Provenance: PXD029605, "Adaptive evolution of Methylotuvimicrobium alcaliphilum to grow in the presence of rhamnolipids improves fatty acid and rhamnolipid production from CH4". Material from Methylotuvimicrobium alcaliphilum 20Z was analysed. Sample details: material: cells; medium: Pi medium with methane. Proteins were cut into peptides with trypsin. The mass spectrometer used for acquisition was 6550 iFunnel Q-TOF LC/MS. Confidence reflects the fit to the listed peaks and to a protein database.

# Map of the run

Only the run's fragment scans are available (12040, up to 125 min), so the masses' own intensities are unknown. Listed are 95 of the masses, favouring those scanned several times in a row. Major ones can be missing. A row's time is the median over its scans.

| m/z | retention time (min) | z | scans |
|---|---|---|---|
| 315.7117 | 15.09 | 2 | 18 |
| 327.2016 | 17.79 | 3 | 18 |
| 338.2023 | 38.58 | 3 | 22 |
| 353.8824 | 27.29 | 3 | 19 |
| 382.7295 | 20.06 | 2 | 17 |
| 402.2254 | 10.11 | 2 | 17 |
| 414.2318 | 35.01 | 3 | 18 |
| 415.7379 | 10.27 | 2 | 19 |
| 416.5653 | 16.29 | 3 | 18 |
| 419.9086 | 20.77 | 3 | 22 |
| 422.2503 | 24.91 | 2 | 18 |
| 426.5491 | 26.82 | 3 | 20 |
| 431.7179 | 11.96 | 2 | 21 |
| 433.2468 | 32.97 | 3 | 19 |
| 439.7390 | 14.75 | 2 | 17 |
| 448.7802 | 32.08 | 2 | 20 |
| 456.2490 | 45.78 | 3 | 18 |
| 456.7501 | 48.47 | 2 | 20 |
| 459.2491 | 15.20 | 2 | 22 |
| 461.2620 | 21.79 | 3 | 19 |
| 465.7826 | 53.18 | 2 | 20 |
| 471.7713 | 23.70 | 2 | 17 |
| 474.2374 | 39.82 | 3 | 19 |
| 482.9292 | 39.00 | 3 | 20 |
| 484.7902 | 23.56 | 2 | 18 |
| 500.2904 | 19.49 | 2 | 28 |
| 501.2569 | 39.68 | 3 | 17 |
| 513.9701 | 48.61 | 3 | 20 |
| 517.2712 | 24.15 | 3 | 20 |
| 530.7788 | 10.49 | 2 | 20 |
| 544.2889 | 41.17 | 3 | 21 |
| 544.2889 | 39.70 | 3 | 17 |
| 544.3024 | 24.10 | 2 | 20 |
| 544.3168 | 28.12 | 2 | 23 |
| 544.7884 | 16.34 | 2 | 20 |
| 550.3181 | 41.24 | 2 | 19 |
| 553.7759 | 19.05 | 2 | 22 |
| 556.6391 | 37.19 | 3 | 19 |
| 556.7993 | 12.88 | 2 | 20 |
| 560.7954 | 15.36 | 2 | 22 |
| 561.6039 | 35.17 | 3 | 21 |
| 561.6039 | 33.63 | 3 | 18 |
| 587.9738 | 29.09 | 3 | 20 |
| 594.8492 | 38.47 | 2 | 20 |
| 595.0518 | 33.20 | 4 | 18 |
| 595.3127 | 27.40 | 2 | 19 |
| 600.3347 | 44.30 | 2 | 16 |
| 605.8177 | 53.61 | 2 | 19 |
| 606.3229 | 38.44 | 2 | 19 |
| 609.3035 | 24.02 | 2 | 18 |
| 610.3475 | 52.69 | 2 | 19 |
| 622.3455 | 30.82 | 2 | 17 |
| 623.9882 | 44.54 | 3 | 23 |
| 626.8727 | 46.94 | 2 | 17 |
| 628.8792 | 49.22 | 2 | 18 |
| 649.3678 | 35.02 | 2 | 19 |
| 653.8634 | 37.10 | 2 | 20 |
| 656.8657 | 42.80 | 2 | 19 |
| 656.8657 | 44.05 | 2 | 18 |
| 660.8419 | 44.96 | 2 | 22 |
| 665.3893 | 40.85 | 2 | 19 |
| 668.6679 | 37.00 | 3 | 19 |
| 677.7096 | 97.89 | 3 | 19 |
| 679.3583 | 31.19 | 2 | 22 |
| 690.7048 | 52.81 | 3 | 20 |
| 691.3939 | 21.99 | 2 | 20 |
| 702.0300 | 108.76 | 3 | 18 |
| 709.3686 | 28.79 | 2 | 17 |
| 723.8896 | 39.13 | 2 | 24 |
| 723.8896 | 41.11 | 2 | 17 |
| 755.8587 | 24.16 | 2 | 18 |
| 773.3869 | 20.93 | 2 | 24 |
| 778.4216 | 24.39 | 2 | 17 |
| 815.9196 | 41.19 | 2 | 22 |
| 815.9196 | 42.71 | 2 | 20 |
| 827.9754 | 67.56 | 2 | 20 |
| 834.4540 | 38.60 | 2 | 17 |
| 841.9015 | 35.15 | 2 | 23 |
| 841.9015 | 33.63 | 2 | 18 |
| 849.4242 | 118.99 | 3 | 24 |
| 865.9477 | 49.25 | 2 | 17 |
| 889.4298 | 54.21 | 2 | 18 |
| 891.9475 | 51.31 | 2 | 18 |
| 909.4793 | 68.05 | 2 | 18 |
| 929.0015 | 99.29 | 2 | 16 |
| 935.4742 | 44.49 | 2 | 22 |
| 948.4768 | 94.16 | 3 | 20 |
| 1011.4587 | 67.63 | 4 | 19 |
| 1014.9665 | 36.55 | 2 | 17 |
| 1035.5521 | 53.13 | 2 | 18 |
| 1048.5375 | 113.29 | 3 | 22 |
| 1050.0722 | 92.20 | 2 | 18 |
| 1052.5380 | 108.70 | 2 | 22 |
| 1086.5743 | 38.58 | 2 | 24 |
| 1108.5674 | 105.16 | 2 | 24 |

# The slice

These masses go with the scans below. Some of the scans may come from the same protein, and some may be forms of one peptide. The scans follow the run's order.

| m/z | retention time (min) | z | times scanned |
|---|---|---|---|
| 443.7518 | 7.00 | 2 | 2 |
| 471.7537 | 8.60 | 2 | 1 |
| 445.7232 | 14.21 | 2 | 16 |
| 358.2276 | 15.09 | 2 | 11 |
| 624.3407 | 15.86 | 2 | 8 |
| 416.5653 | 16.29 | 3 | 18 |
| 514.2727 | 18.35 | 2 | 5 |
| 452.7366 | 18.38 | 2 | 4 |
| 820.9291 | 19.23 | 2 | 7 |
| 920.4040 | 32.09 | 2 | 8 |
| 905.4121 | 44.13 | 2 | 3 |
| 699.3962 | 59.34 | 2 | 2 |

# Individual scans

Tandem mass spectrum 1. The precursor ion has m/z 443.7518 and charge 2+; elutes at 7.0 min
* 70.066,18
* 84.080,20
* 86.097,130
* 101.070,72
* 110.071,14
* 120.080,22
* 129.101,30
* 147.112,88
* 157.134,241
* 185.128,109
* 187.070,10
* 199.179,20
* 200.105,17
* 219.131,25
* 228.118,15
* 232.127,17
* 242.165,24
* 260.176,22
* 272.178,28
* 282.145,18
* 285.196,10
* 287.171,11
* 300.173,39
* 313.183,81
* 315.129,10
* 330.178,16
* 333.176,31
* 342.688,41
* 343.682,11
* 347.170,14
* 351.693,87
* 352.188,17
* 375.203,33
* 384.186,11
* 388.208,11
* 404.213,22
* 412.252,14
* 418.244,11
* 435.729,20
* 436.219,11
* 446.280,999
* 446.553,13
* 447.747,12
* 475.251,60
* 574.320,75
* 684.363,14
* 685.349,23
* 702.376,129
Top hit: AIQVAAGEK
Confidence in the match: 0.99
Protein: Large ribosomal subunit protein uL3 (rplC, G4STL8)
Marked peaks: 84.08 immonium K-NH3, 86.10 immonium L/I, 101.07 immonium Q, 129.10 y1-H2O, 147.11 y1, 157.13 a2, 185.13 b2, 187.07 int(GE), 200.11 int(AAG), 313.18 b3, 333.18 y3, 342.69 y7-H2O^2, 351.69 y7^2, 404.21 y4, 412.25 b4, 475.25 y5, 574.32 y6, 684.36 y7-H2O, 685.35 y7-NH3, 702.38 y7

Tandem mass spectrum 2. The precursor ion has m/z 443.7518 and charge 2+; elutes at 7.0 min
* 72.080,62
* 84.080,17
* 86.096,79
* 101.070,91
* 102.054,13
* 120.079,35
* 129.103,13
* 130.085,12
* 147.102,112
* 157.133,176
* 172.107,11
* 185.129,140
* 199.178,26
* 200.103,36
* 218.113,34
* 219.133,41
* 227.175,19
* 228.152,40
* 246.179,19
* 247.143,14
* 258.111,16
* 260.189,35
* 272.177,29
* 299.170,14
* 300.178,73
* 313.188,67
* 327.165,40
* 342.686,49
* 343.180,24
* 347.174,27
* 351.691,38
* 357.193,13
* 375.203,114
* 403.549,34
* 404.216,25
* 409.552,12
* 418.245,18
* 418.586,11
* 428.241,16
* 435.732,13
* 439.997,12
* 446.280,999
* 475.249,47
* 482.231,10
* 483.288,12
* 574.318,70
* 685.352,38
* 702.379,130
Same precursor as scan 1 and at about the same time. Recurring here: that scan's b2, b3, y4, y5, y6, y7 and y7^2.
Top hit: AIQVAAGEK
Confidence in the match: 0.99
Protein: Large ribosomal subunit protein uL3 (rplC, G4STL8)
Marked peaks: 72.08 immonium V, 84.08 immonium K-NH3, 86.10 immonium L/I, 101.07 immonium Q, 102.05 immonium E, 129.10 y1-H2O, 130.09 y1-NH3, 157.13 a2, 185.13 b2, 200.10 int(AAG), 299.17 int(QVA), 313.19 b3, 342.69 y7-H2O^2, 343.18 y7-NH3^2, 351.69 y7^2, 404.22 y4, 475.25 y5, 483.29 b5, 574.32 y6, 685.35 y7-NH3, 702.38 y7

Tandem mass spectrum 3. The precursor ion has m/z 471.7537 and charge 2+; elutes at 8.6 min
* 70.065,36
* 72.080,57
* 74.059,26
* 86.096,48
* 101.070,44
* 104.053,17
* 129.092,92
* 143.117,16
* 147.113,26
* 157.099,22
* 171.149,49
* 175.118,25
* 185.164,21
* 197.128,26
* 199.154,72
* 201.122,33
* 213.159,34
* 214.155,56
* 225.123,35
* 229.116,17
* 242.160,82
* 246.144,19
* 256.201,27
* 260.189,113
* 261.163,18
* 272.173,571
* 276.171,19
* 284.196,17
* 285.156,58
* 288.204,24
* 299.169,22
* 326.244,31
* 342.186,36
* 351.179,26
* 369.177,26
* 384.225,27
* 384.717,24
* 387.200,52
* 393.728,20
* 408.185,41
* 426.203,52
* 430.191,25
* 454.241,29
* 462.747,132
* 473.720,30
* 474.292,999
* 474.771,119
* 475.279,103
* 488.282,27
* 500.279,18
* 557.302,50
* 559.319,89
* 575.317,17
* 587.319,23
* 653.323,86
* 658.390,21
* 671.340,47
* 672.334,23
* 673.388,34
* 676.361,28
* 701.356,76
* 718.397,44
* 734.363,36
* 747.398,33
Top hit: QLGSGIDPR
Confidence in the match: 0.99
Protein: Cytochrome c oxidase subunit 2 (ctaC, G4SUT7)
Marked peaks: 70.07 immonium P, 86.10 immonium L/I, 101.07 a1, 175.12 y1, 214.16 a2, 225.12 b2-NH3, 272.17 y2, 299.17 b3, 351.18 y7^2, 369.18 b4-NH3, 387.20 y3, 426.20 b5-NH3, 462.75 parent-H2O^2, 500.28 y4, 557.30 y5, 653.32 b7-H2O, 671.34 b7, 701.36 y7

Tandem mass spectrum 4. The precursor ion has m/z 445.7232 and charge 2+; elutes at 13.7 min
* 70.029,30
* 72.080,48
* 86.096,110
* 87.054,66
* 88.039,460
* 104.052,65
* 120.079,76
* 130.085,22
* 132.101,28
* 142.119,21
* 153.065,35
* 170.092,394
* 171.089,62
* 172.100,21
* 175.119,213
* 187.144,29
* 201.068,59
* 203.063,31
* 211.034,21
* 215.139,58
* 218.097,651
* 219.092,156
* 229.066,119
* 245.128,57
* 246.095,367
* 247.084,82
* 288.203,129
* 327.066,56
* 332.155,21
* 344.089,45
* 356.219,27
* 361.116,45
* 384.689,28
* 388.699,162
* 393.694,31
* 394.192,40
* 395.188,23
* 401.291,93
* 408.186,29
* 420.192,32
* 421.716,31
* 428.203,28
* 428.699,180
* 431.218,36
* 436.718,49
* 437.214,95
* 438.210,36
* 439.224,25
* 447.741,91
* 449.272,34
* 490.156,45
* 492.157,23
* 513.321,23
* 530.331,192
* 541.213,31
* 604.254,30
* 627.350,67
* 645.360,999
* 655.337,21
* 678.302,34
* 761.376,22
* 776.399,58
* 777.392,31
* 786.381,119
Top hit: NMDELIR
Confidence in the match: 0.99
Protein: Thioredoxin peroxidase (tsaA, G4T0M0)
Marked peaks: 86.10 immonium L/I, 87.05 a1, 88.04 immonium D, 104.05 immonium M, 175.12 y1, 218.10 a2, 229.07 b2-NH3, 246.10 b2, 288.20 y2, 344.09 b3-NH3, 356.22 int(ELI), 361.12 b3, 388.70 y6^2, 401.29 y3, 436.72 parent-H2O^2, 437.21 parent-NH3^2, 490.16 b4, 530.33 y4, 627.35 y5-H2O, 645.36 y5, 776.40 y6

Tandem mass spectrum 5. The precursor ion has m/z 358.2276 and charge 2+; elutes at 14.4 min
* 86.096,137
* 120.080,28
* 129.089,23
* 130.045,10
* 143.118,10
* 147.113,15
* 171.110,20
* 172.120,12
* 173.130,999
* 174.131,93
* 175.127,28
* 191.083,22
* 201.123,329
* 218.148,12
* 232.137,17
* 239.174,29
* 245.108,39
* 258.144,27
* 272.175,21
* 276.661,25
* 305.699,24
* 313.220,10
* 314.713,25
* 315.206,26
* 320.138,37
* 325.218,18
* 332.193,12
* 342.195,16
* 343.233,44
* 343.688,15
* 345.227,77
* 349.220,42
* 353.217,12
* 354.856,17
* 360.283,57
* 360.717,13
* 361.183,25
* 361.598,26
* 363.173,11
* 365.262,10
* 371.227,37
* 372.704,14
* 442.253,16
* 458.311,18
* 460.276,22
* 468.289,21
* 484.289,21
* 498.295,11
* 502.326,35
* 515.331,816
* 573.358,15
Top hit: SIGLIGR
Confidence in the match: 0.90
Protein: Large ribosomal subunit protein uL3 (rplC, G4STL8)
Marked peaks: 86.10 immonium L/I, 173.13 a2, 174.13 a2 isotope, 201.12 b2, 232.14 y2, 258.14 b3, 314.71 y6^2, 343.23 a4, 345.23 y3, 349.22 parent-H2O^2, 353.22 b4-H2O, 371.23 b4, 458.31 y4, 498.30 y5-NH3, 515.33 y5

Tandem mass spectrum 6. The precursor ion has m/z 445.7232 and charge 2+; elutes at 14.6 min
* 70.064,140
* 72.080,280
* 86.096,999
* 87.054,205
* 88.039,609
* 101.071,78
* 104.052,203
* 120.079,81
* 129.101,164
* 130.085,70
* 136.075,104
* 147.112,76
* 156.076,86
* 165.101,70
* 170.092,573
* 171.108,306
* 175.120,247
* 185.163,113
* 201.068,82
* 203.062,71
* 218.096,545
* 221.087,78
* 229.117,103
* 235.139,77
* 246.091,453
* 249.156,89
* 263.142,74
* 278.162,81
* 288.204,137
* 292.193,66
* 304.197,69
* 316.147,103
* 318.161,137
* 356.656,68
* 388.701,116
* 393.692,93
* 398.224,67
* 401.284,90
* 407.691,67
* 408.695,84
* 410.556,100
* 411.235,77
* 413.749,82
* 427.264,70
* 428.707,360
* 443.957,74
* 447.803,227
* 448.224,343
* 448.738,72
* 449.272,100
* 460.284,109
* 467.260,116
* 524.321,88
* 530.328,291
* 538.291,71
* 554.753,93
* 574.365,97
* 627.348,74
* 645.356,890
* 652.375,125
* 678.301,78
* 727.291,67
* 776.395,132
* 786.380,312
The same precursor as scan 4. Recurring here: that scan's b2, y1, y2, y3, y4, y5, y6 and y6^2.
Top hit: NMDELIR
Confidence in the match: 0.99
Protein: Thioredoxin peroxidase (tsaA, G4T0M0)
Marked peaks: 86.10 immonium L/I, 87.05 a1, 88.04 immonium D, 104.05 immonium M, 175.12 y1, 218.10 a2, 246.09 b2, 288.20 y2, 388.70 y6^2, 401.28 y3, 530.33 y4, 627.35 y5-H2O, 645.36 y5, 776.40 y6

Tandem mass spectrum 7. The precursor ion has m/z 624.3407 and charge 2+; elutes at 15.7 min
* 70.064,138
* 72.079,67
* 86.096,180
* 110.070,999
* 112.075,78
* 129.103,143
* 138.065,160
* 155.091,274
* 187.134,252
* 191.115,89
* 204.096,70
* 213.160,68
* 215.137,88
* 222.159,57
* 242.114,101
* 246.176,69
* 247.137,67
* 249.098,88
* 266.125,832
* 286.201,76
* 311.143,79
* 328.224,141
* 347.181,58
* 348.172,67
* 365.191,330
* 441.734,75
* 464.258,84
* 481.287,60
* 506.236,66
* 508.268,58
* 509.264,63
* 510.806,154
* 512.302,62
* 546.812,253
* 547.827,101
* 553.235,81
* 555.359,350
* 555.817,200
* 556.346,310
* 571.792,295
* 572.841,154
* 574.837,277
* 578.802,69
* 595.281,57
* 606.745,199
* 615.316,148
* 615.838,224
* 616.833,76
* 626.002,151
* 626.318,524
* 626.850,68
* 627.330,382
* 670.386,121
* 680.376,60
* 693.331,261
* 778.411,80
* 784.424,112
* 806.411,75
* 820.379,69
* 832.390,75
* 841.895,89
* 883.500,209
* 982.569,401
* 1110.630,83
Top hit: HQVVNDLPLGR
Confidence in the match: 0.99
Protein: Thioredoxin peroxidase (tsaA, G4T0M0)
Marked peaks: 70.06 immonium P, 72.08 immonium V, 86.10 immonium L/I, 110.07 immonium H, 249.10 b2-NH3, 266.13 b2, 347.18 b3-H2O, 348.17 b3-NH3, 365.19 b3, 464.26 b4, 546.81 y10-H2O^2, 555.36 y5, 555.82 y10^2, 615.84 parent-NH3^2, 670.39 y6, 693.33 b6, 784.42 y7, 806.41 b7, 883.50 y8, 982.57 y9, 1110.63 y10

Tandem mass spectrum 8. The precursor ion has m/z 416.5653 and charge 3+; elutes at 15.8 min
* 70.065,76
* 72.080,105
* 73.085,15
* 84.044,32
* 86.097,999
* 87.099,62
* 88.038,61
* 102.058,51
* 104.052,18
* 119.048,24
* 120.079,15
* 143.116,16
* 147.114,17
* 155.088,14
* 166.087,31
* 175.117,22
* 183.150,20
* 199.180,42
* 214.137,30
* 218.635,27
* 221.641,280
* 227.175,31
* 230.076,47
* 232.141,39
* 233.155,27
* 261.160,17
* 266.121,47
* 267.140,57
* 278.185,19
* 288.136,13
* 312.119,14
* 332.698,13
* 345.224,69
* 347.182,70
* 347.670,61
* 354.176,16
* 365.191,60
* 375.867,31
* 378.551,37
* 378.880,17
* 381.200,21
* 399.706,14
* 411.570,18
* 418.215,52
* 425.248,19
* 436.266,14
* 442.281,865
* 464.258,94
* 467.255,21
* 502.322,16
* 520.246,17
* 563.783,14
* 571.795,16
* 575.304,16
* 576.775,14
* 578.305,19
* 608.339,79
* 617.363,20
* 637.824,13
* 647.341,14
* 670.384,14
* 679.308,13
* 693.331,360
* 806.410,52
Same neutral mass as scan 7, in a different charge state and at about the same time. Recurring here: scan 7's b2, b3, b4, b6, b7 and y6.
Top hit: HQVVNDLPLGR
Confidence in the match: 0.99
Protein: Thioredoxin peroxidase (tsaA, G4T0M0)
Marked peaks: 70.07 immonium P, 72.08 immonium V, 73.09 immonium V isotope, 84.04 immonium Q-NH3, 86.10 immonium L/I, 87.10 immonium L/I isotope, 88.04 immonium D, 175.12 y1, 221.64 y4^2, 230.08 int(ND), 232.14 y2, 266.12 b2, 278.19 y5^2, 345.22 y3, 347.18 b3-H2O, 365.19 b3, 425.25 y4-NH3, 436.27 a4, 442.28 y4, 464.26 b4, 578.31 b5, 670.38 y6, 693.33 b6, 806.41 b7

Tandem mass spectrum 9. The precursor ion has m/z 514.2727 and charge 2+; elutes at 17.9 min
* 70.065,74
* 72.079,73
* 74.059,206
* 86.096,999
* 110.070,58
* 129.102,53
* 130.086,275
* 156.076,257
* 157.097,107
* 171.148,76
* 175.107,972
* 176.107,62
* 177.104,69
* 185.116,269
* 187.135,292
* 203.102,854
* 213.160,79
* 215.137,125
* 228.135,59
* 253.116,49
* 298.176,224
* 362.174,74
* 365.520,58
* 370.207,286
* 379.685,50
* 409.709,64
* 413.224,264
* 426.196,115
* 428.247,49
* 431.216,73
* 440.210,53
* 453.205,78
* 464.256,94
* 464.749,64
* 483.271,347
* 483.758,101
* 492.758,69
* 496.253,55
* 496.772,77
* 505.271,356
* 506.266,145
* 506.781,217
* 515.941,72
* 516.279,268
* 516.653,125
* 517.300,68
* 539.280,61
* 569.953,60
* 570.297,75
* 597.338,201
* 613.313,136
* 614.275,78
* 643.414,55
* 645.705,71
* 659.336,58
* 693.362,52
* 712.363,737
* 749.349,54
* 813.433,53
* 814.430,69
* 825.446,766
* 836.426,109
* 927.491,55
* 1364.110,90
Top hit: TTIDNLTIH
Confidence in the match: 0.98
Protein: Large ribosomal subunit protein uL3 (rplC, G4STL8)
Marked peaks: 74.06 a1, 86.10 immonium L/I, 110.07 immonium H, 156.08 y1, 175.11 a2, 203.10 b2, 215.14 int(TI), 228.14 int(NL), 298.18 b3-H2O, 370.21 y3, 413.22 y7^2, 431.22 b4, 505.27 parent-H2O^2, 597.34 y5, 712.36 y6, 825.45 y7

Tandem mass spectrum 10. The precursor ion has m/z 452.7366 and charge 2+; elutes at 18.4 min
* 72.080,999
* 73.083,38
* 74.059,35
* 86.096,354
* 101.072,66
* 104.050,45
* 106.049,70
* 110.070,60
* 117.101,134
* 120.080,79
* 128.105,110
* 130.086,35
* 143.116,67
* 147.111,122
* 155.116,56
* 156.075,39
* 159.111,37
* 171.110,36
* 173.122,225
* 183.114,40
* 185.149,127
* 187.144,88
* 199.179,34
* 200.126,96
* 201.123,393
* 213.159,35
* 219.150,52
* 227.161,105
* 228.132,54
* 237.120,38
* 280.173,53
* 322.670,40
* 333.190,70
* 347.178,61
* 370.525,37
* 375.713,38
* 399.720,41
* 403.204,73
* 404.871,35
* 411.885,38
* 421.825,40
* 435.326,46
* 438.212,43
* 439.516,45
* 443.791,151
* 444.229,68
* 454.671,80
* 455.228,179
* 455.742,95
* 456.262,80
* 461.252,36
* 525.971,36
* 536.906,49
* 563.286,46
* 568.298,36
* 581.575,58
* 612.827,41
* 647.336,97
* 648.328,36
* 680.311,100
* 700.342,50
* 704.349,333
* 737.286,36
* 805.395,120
Top hit: VTGWQWK
Confidence in the match: 0.99
Protein: Cytochrome c oxidase subunit 2 (ctaC, G4SUT7)
Marked peaks: 72.08 immonium V, 73.08 immonium V isotope, 74.06 immonium T, 130.09 y1-NH3, 147.11 y1, 183.11 b2-H2O, 201.12 b2, 333.19 y2, 403.20 y6^2, 444.23 b4, 461.25 y3, 647.34 y4, 704.35 y5, 805.40 y6

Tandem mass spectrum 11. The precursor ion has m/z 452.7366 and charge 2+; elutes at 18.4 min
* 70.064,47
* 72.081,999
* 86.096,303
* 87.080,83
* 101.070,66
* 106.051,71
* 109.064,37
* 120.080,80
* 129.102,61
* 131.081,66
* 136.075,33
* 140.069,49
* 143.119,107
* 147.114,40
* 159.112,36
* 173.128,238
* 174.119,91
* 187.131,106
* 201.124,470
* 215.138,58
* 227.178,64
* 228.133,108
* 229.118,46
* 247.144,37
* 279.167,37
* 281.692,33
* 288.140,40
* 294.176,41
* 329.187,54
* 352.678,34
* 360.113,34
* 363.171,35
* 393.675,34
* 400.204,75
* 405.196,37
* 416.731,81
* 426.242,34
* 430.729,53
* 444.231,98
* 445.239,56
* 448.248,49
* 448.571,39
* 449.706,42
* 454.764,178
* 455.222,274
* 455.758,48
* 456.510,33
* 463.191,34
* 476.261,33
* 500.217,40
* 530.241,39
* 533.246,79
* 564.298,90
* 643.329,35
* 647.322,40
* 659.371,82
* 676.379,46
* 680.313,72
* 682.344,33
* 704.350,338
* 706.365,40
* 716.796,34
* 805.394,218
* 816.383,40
Same precursor as scan 10 and at about the same time. Recurring here: scan 10's b2, b4, y1, y4, y5 and y6.
Top hit: VTGWQWK
Confidence in the match: 0.95
Protein: Cytochrome c oxidase subunit 2 (ctaC, G4SUT7)
Marked peaks: 72.08 immonium V, 101.07 immonium Q, 129.10 y1-H2O, 147.11 y1, 173.13 a2, 201.12 b2, 352.68 y5^2, 444.23 b4, 647.32 y4, 704.35 y5, 805.39 y6

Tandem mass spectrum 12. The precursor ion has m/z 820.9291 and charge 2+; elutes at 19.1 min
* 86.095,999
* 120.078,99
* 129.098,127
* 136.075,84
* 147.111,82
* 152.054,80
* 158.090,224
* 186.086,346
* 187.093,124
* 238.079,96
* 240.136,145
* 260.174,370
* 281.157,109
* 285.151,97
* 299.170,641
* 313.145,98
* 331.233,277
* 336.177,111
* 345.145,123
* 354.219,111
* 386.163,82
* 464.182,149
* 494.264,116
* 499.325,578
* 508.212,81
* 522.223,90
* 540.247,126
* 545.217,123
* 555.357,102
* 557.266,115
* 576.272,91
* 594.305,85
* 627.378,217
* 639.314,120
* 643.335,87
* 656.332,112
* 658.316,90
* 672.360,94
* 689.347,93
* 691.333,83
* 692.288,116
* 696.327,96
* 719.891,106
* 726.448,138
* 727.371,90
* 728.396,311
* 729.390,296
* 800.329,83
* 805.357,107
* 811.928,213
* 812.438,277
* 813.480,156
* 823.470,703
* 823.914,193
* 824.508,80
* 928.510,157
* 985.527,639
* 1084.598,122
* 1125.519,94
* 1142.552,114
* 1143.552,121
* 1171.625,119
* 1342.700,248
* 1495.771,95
Top hit: NALGNSVGDSVQPAAIK
Confidence in the match: 0.99
Protein: Cytochrome c oxidase subunit 2 (ctaC, G4SUT7)
Marked peaks: 86.10 immonium L/I, 147.11 y1, 158.09 a2, 186.09 b2, 281.16 b3-H2O, 299.17 b3, 331.23 y3, 499.33 y5, 540.25 b6-NH3, 557.27 b6, 627.38 y6, 639.31 b7-NH3, 643.34 y13^2, 656.33 b7, 696.33 b8-NH3, 726.45 y7, 728.40 y15^2, 811.93 parent-H2O^2, 813.48 y8, 928.51 y9, 985.53 y10, 1084.60 y11, 1125.52 b12-NH3, 1142.55 b12, 1143.55 b12 isotope, 1171.63 y12, 1342.70 y14

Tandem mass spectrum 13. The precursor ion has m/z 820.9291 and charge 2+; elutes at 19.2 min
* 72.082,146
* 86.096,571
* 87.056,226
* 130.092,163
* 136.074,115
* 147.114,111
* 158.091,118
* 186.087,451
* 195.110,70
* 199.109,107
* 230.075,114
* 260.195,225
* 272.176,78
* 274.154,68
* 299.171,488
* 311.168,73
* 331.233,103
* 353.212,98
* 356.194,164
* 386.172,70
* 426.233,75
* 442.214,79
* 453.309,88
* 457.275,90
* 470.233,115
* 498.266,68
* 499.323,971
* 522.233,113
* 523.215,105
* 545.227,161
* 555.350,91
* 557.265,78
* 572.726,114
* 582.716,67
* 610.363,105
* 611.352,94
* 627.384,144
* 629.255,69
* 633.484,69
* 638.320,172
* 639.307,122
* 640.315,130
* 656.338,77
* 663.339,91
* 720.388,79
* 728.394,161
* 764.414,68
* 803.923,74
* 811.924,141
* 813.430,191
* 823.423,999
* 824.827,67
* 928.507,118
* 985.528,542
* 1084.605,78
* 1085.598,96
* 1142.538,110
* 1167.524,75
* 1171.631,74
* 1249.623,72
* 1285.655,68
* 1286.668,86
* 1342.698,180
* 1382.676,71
Same precursor as scan 12 and at about the same time. Shared peaks include scan 12's y5, y6, y9, y10, y11, y12, y14 and y15^2.
Top hit: NALGNSVGDSVQPAAIK
Confidence in the match: 0.99
Protein: Cytochrome c oxidase subunit 2 (ctaC, G4SUT7)
Marked peaks: 72.08 immonium V, 86.10 immonium L/I, 87.06 a1, 147.11 y1, 158.09 a2, 186.09 b2, 260.20 y2, 299.17 b3, 331.23 y3, 356.19 b4, 470.23 b5, 499.32 y5, 557.27 b6, 610.36 y6-NH3, 627.38 y6, 638.32 b7-H2O, 639.31 b7-NH3, 656.34 b7, 663.34 y14-NH3^2, 728.39 y15^2, 811.92 parent-H2O^2, 928.51 y9, 985.53 y10, 1084.61 y11, 1142.54 b12, 1171.63 y12, 1285.66 y13, 1286.67 y13 isotope, 1342.70 y14

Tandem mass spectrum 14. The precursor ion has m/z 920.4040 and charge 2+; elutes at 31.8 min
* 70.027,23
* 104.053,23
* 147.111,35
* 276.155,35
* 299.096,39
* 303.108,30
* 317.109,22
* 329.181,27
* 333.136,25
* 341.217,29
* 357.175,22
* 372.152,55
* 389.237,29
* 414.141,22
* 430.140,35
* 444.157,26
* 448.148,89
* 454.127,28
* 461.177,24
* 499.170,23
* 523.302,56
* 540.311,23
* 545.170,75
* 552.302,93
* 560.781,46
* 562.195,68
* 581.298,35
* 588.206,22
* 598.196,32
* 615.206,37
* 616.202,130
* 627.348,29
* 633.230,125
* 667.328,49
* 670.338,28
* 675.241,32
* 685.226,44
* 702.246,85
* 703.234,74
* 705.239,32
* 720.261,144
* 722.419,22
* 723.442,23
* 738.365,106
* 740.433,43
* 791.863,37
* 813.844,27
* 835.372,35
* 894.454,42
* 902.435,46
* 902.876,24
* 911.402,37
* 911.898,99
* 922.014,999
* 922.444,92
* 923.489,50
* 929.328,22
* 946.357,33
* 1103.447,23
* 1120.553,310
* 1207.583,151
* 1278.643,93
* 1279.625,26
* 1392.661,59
Top hit: GDSGMNASPEGVADYLEK
Confidence in the match: 0.99
Protein: Thioredoxin peroxidase (tsaA, G4T0M0)
Marked peaks: 104.05 immonium M, 147.11 y1, 276.16 y2, 299.10 b4-H2O, 317.11 b4, 357.18 int(EGVA), 389.24 y3, 430.14 b5-H2O, 448.15 b5, 545.17 b6-NH3, 552.30 y4, 560.78 y10^2, 562.20 b6, 616.20 b7-NH3, 633.23 b7, 667.33 y5, 702.25 b8-H2O, 703.23 b8-NH3, 720.26 b8, 738.37 y6, 894.45 y8, 911.40 parent-H2O^2, 911.90 parent-NH3^2, 929.33 b10-NH3, 946.36 b10, 1120.55 y10, 1207.58 y11, 1392.66 y13

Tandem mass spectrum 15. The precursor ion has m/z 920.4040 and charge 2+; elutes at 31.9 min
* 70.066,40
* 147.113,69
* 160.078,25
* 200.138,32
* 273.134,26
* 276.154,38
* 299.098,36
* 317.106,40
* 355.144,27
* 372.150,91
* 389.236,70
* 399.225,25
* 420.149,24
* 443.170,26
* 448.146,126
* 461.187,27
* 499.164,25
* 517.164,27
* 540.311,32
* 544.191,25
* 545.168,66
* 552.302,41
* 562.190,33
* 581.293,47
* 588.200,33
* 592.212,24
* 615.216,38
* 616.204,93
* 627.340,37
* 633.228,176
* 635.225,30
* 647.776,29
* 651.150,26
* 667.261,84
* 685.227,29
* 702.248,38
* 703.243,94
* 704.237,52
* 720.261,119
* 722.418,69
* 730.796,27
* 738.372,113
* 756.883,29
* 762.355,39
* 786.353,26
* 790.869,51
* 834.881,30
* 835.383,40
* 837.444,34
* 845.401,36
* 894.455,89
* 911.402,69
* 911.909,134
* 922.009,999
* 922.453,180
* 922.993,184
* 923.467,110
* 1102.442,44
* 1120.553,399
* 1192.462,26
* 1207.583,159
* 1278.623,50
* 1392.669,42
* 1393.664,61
The same precursor as scan 14 and at about the same time. Recurring here: scan 14's y2, y3, y4, y6, y8, y10, y11 and y13.
Top hit: GDSGMNASPEGVADYLEK
Confidence in the match: 0.99
Protein: Thioredoxin peroxidase (tsaA, G4T0M0)
Marked peaks: 70.07 immonium P, 147.11 y1, 276.15 y2, 299.10 b4-H2O, 317.11 b4, 389.24 y3, 448.15 b5, 544.19 b6-H2O, 545.17 b6-NH3, 552.30 y4, 562.19 b6, 615.22 b7-H2O, 616.20 b7-NH3, 633.23 b7, 702.25 b8-H2O, 703.24 b8-NH3, 720.26 b8, 738.37 y6, 762.36 y14^2, 790.87 y15^2, 837.44 y7, 894.46 y8, 911.40 parent-H2O^2, 911.91 parent-NH3^2, 1102.44 b12, 1120.55 y10, 1207.58 y11, 1278.62 y12, 1392.67 y13, 1393.66 y13 isotope

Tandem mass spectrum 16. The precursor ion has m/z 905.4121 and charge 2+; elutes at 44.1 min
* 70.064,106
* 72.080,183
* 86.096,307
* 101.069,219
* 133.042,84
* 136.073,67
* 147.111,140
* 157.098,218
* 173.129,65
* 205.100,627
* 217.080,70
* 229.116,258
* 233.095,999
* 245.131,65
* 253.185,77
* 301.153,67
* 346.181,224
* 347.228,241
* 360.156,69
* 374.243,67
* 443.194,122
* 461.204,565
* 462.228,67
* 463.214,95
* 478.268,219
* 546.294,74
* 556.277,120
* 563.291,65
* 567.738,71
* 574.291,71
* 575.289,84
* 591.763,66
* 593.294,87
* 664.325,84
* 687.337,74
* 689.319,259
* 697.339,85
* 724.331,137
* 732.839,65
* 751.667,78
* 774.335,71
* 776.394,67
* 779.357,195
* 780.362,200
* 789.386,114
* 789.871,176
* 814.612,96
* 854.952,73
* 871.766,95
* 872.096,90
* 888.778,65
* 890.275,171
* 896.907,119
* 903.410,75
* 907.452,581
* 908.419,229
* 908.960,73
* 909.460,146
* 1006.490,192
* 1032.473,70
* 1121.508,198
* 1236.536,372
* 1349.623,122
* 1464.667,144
Top hit: TMLDLDDVQDADMSIK
Confidence in the match: 0.99
Protein: Cytochrome c oxidase subunit 2 (ctaC, G4SUT7)
Marked peaks: 72.08 immonium V, 86.10 immonium L/I, 101.07 immonium Q, 147.11 y1, 205.10 a2, 229.12 int(LD), 233.10 b2, 245.13 int(ML), 346.18 b3, 347.23 y3, 360.16 int(MLD), 443.19 b4-H2O, 461.20 b4, 478.27 y4, 546.29 a5, 556.28 b5-H2O, 574.29 b5, 575.29 y5-H2O, 593.29 y5, 664.33 y6, 689.32 b6, 779.36 y7, 780.36 y14-H2O^2, 896.91 parent-NH3^2, 903.41 b8, 1006.49 y9, 1121.51 y10, 1236.54 y11, 1349.62 y12, 1464.67 y13

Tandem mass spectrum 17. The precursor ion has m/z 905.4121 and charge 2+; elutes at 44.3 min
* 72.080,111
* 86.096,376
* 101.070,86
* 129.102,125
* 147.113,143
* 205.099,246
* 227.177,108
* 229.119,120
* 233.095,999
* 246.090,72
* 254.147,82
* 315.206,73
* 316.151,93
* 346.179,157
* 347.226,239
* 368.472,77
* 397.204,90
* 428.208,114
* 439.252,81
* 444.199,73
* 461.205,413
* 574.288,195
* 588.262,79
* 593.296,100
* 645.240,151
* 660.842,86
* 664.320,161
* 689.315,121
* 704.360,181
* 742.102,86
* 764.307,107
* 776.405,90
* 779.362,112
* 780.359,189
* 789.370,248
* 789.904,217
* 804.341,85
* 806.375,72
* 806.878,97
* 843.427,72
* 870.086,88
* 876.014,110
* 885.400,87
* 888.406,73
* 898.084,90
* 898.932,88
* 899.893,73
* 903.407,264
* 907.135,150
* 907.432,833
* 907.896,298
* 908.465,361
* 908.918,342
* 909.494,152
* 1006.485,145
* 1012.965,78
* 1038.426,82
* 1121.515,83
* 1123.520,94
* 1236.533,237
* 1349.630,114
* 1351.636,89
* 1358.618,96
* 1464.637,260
Same precursor as scan 16 and at about the same time. Recurring here: that scan's y3, y5, y7, y9, y10, y11, y12 and y13.
Top hit: TMLDLDDVQDADMSIK
Confidence in the match: 0.99
Protein: Cytochrome c oxidase subunit 2 (ctaC, G4SUT7)
Marked peaks: 72.08 immonium V, 86.10 immonium L/I, 101.07 immonium Q, 129.10 y1-H2O, 147.11 y1, 205.10 a2, 229.12 int(LD), 233.10 b2, 346.18 b3, 347.23 y3, 461.21 b4, 574.29 b5, 593.30 y5, 689.32 b6, 779.36 y7, 780.36 y14-H2O^2, 789.37 y14^2, 804.34 b7, 885.40 b8-H2O, 903.41 b8, 1006.49 y9, 1121.52 y10, 1236.53 y11, 1349.63 y12, 1464.64 y13

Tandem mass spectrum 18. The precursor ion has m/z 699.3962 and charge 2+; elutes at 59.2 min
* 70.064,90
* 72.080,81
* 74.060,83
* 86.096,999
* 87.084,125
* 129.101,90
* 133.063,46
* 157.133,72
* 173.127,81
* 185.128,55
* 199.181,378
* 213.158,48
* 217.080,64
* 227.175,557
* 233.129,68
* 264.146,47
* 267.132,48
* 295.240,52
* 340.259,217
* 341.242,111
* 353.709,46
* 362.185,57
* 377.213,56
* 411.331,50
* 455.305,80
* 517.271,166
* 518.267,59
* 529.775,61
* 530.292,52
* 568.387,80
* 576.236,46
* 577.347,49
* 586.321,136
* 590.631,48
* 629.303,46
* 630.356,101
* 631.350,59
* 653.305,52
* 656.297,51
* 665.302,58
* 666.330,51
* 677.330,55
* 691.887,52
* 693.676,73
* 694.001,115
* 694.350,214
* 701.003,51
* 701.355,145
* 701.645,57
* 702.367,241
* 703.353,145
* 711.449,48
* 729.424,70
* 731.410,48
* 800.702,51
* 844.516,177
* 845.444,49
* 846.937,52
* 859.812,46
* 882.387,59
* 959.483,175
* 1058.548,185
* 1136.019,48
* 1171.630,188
Top hit: ILIVDDVIDNIR
Confidence in the match: 0.90
Protein: Response regulator receiver modulated metal dependent phosphohydrolase (MEALZ_2390, G4SVL2)
Marked peaks: 72.08 immonium V, 86.10 immonium L/I, 199.18 a2, 213.16 int(IV), 227.18 b2, 340.26 b3, 517.27 y4, 529.78 y9^2, 586.32 y10^2, 630.36 y5, 729.42 y6, 959.48 y8, 1058.55 y9, 1171.63 y10

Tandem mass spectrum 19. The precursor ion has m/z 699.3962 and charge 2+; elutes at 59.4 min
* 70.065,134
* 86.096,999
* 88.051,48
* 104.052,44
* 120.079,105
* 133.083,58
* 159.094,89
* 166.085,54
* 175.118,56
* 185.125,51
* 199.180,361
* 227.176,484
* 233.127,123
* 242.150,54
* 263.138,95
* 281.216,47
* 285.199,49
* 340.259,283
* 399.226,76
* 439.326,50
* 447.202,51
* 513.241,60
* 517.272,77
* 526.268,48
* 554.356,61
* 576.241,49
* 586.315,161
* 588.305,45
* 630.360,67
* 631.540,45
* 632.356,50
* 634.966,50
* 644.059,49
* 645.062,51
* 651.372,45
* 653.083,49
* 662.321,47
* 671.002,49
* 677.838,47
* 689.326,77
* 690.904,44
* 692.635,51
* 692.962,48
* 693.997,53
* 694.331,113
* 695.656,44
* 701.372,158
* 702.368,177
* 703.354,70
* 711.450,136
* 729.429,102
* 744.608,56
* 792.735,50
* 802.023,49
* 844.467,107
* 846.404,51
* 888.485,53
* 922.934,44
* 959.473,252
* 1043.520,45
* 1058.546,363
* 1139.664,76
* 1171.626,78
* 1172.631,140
The same precursor as scan 18 and at about the same time. The peaks in common include that scan's b3, y4, y5, y6, y8, y9, y10 and y10^2.
Top hit: ILIVDDVIDNIR
Confidence in the match: 0.90
Protein: Response regulator receiver modulated metal dependent phosphohydrolase (MEALZ_2390, G4SVL2)
Marked peaks: 86.10 immonium L/I, 175.12 y1, 199.18 a2, 227.18 b2, 340.26 b3, 439.33 b4, 517.27 y4, 554.36 b5, 586.32 y10^2, 630.36 y5, 651.37 b6-H2O, 690.90 parent-NH3^2, 729.43 y6, 844.47 y7, 959.47 y8, 1058.55 y9, 1171.63 y10

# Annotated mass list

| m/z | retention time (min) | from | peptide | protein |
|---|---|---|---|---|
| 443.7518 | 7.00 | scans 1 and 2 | AIQVAAGEK | rplC |
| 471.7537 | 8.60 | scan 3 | QLGSGIDPR | ctaC |
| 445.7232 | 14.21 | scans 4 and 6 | NMDELIR | tsaA |
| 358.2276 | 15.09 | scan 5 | SIGLIGR | rplC |
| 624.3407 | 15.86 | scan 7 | HQVVNDLPLGR | tsaA |
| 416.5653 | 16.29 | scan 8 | HQVVNDLPLGR | tsaA |
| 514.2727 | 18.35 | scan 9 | TTIDNLTIH | rplC |
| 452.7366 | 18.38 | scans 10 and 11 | VTGWQWK | ctaC |
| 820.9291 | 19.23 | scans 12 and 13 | NALGNSVGDSVQPAAIK | ctaC |
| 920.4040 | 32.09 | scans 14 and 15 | GDSGMNASPEGVADYLEK | tsaA |
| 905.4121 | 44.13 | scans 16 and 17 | TMLDLDDVQDADMSIK | ctaC |
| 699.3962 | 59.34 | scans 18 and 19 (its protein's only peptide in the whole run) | ILIVDDVIDNIR | Response regulator receiver modulated metal dependent phosphohydrolase (G4SVL2) (rests on one peptide) |

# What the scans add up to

- Scans 1, 2, 5 and 9: 3 peptides of Large ribosomal subunit protein uL3 (rplC, G4STL8). These scans cover residues 2-8, 48-56 and 173-181 of its 219 residues.
- Scans 3, 10, 11, 12, 13, 16 and 17: 4 peptides of Cytochrome c oxidase subunit 2 (ctaC, G4SUT7). These scans cover residues 108-130, 155-163 and 355-371 of its 389 residues.
- Scans 4, 6, 7, 8, 14 and 15: 3 peptides of Thioredoxin peroxidase (tsaA, G4T0M0). These scans cover residues 140-157 and 179-196 of its 201 residues.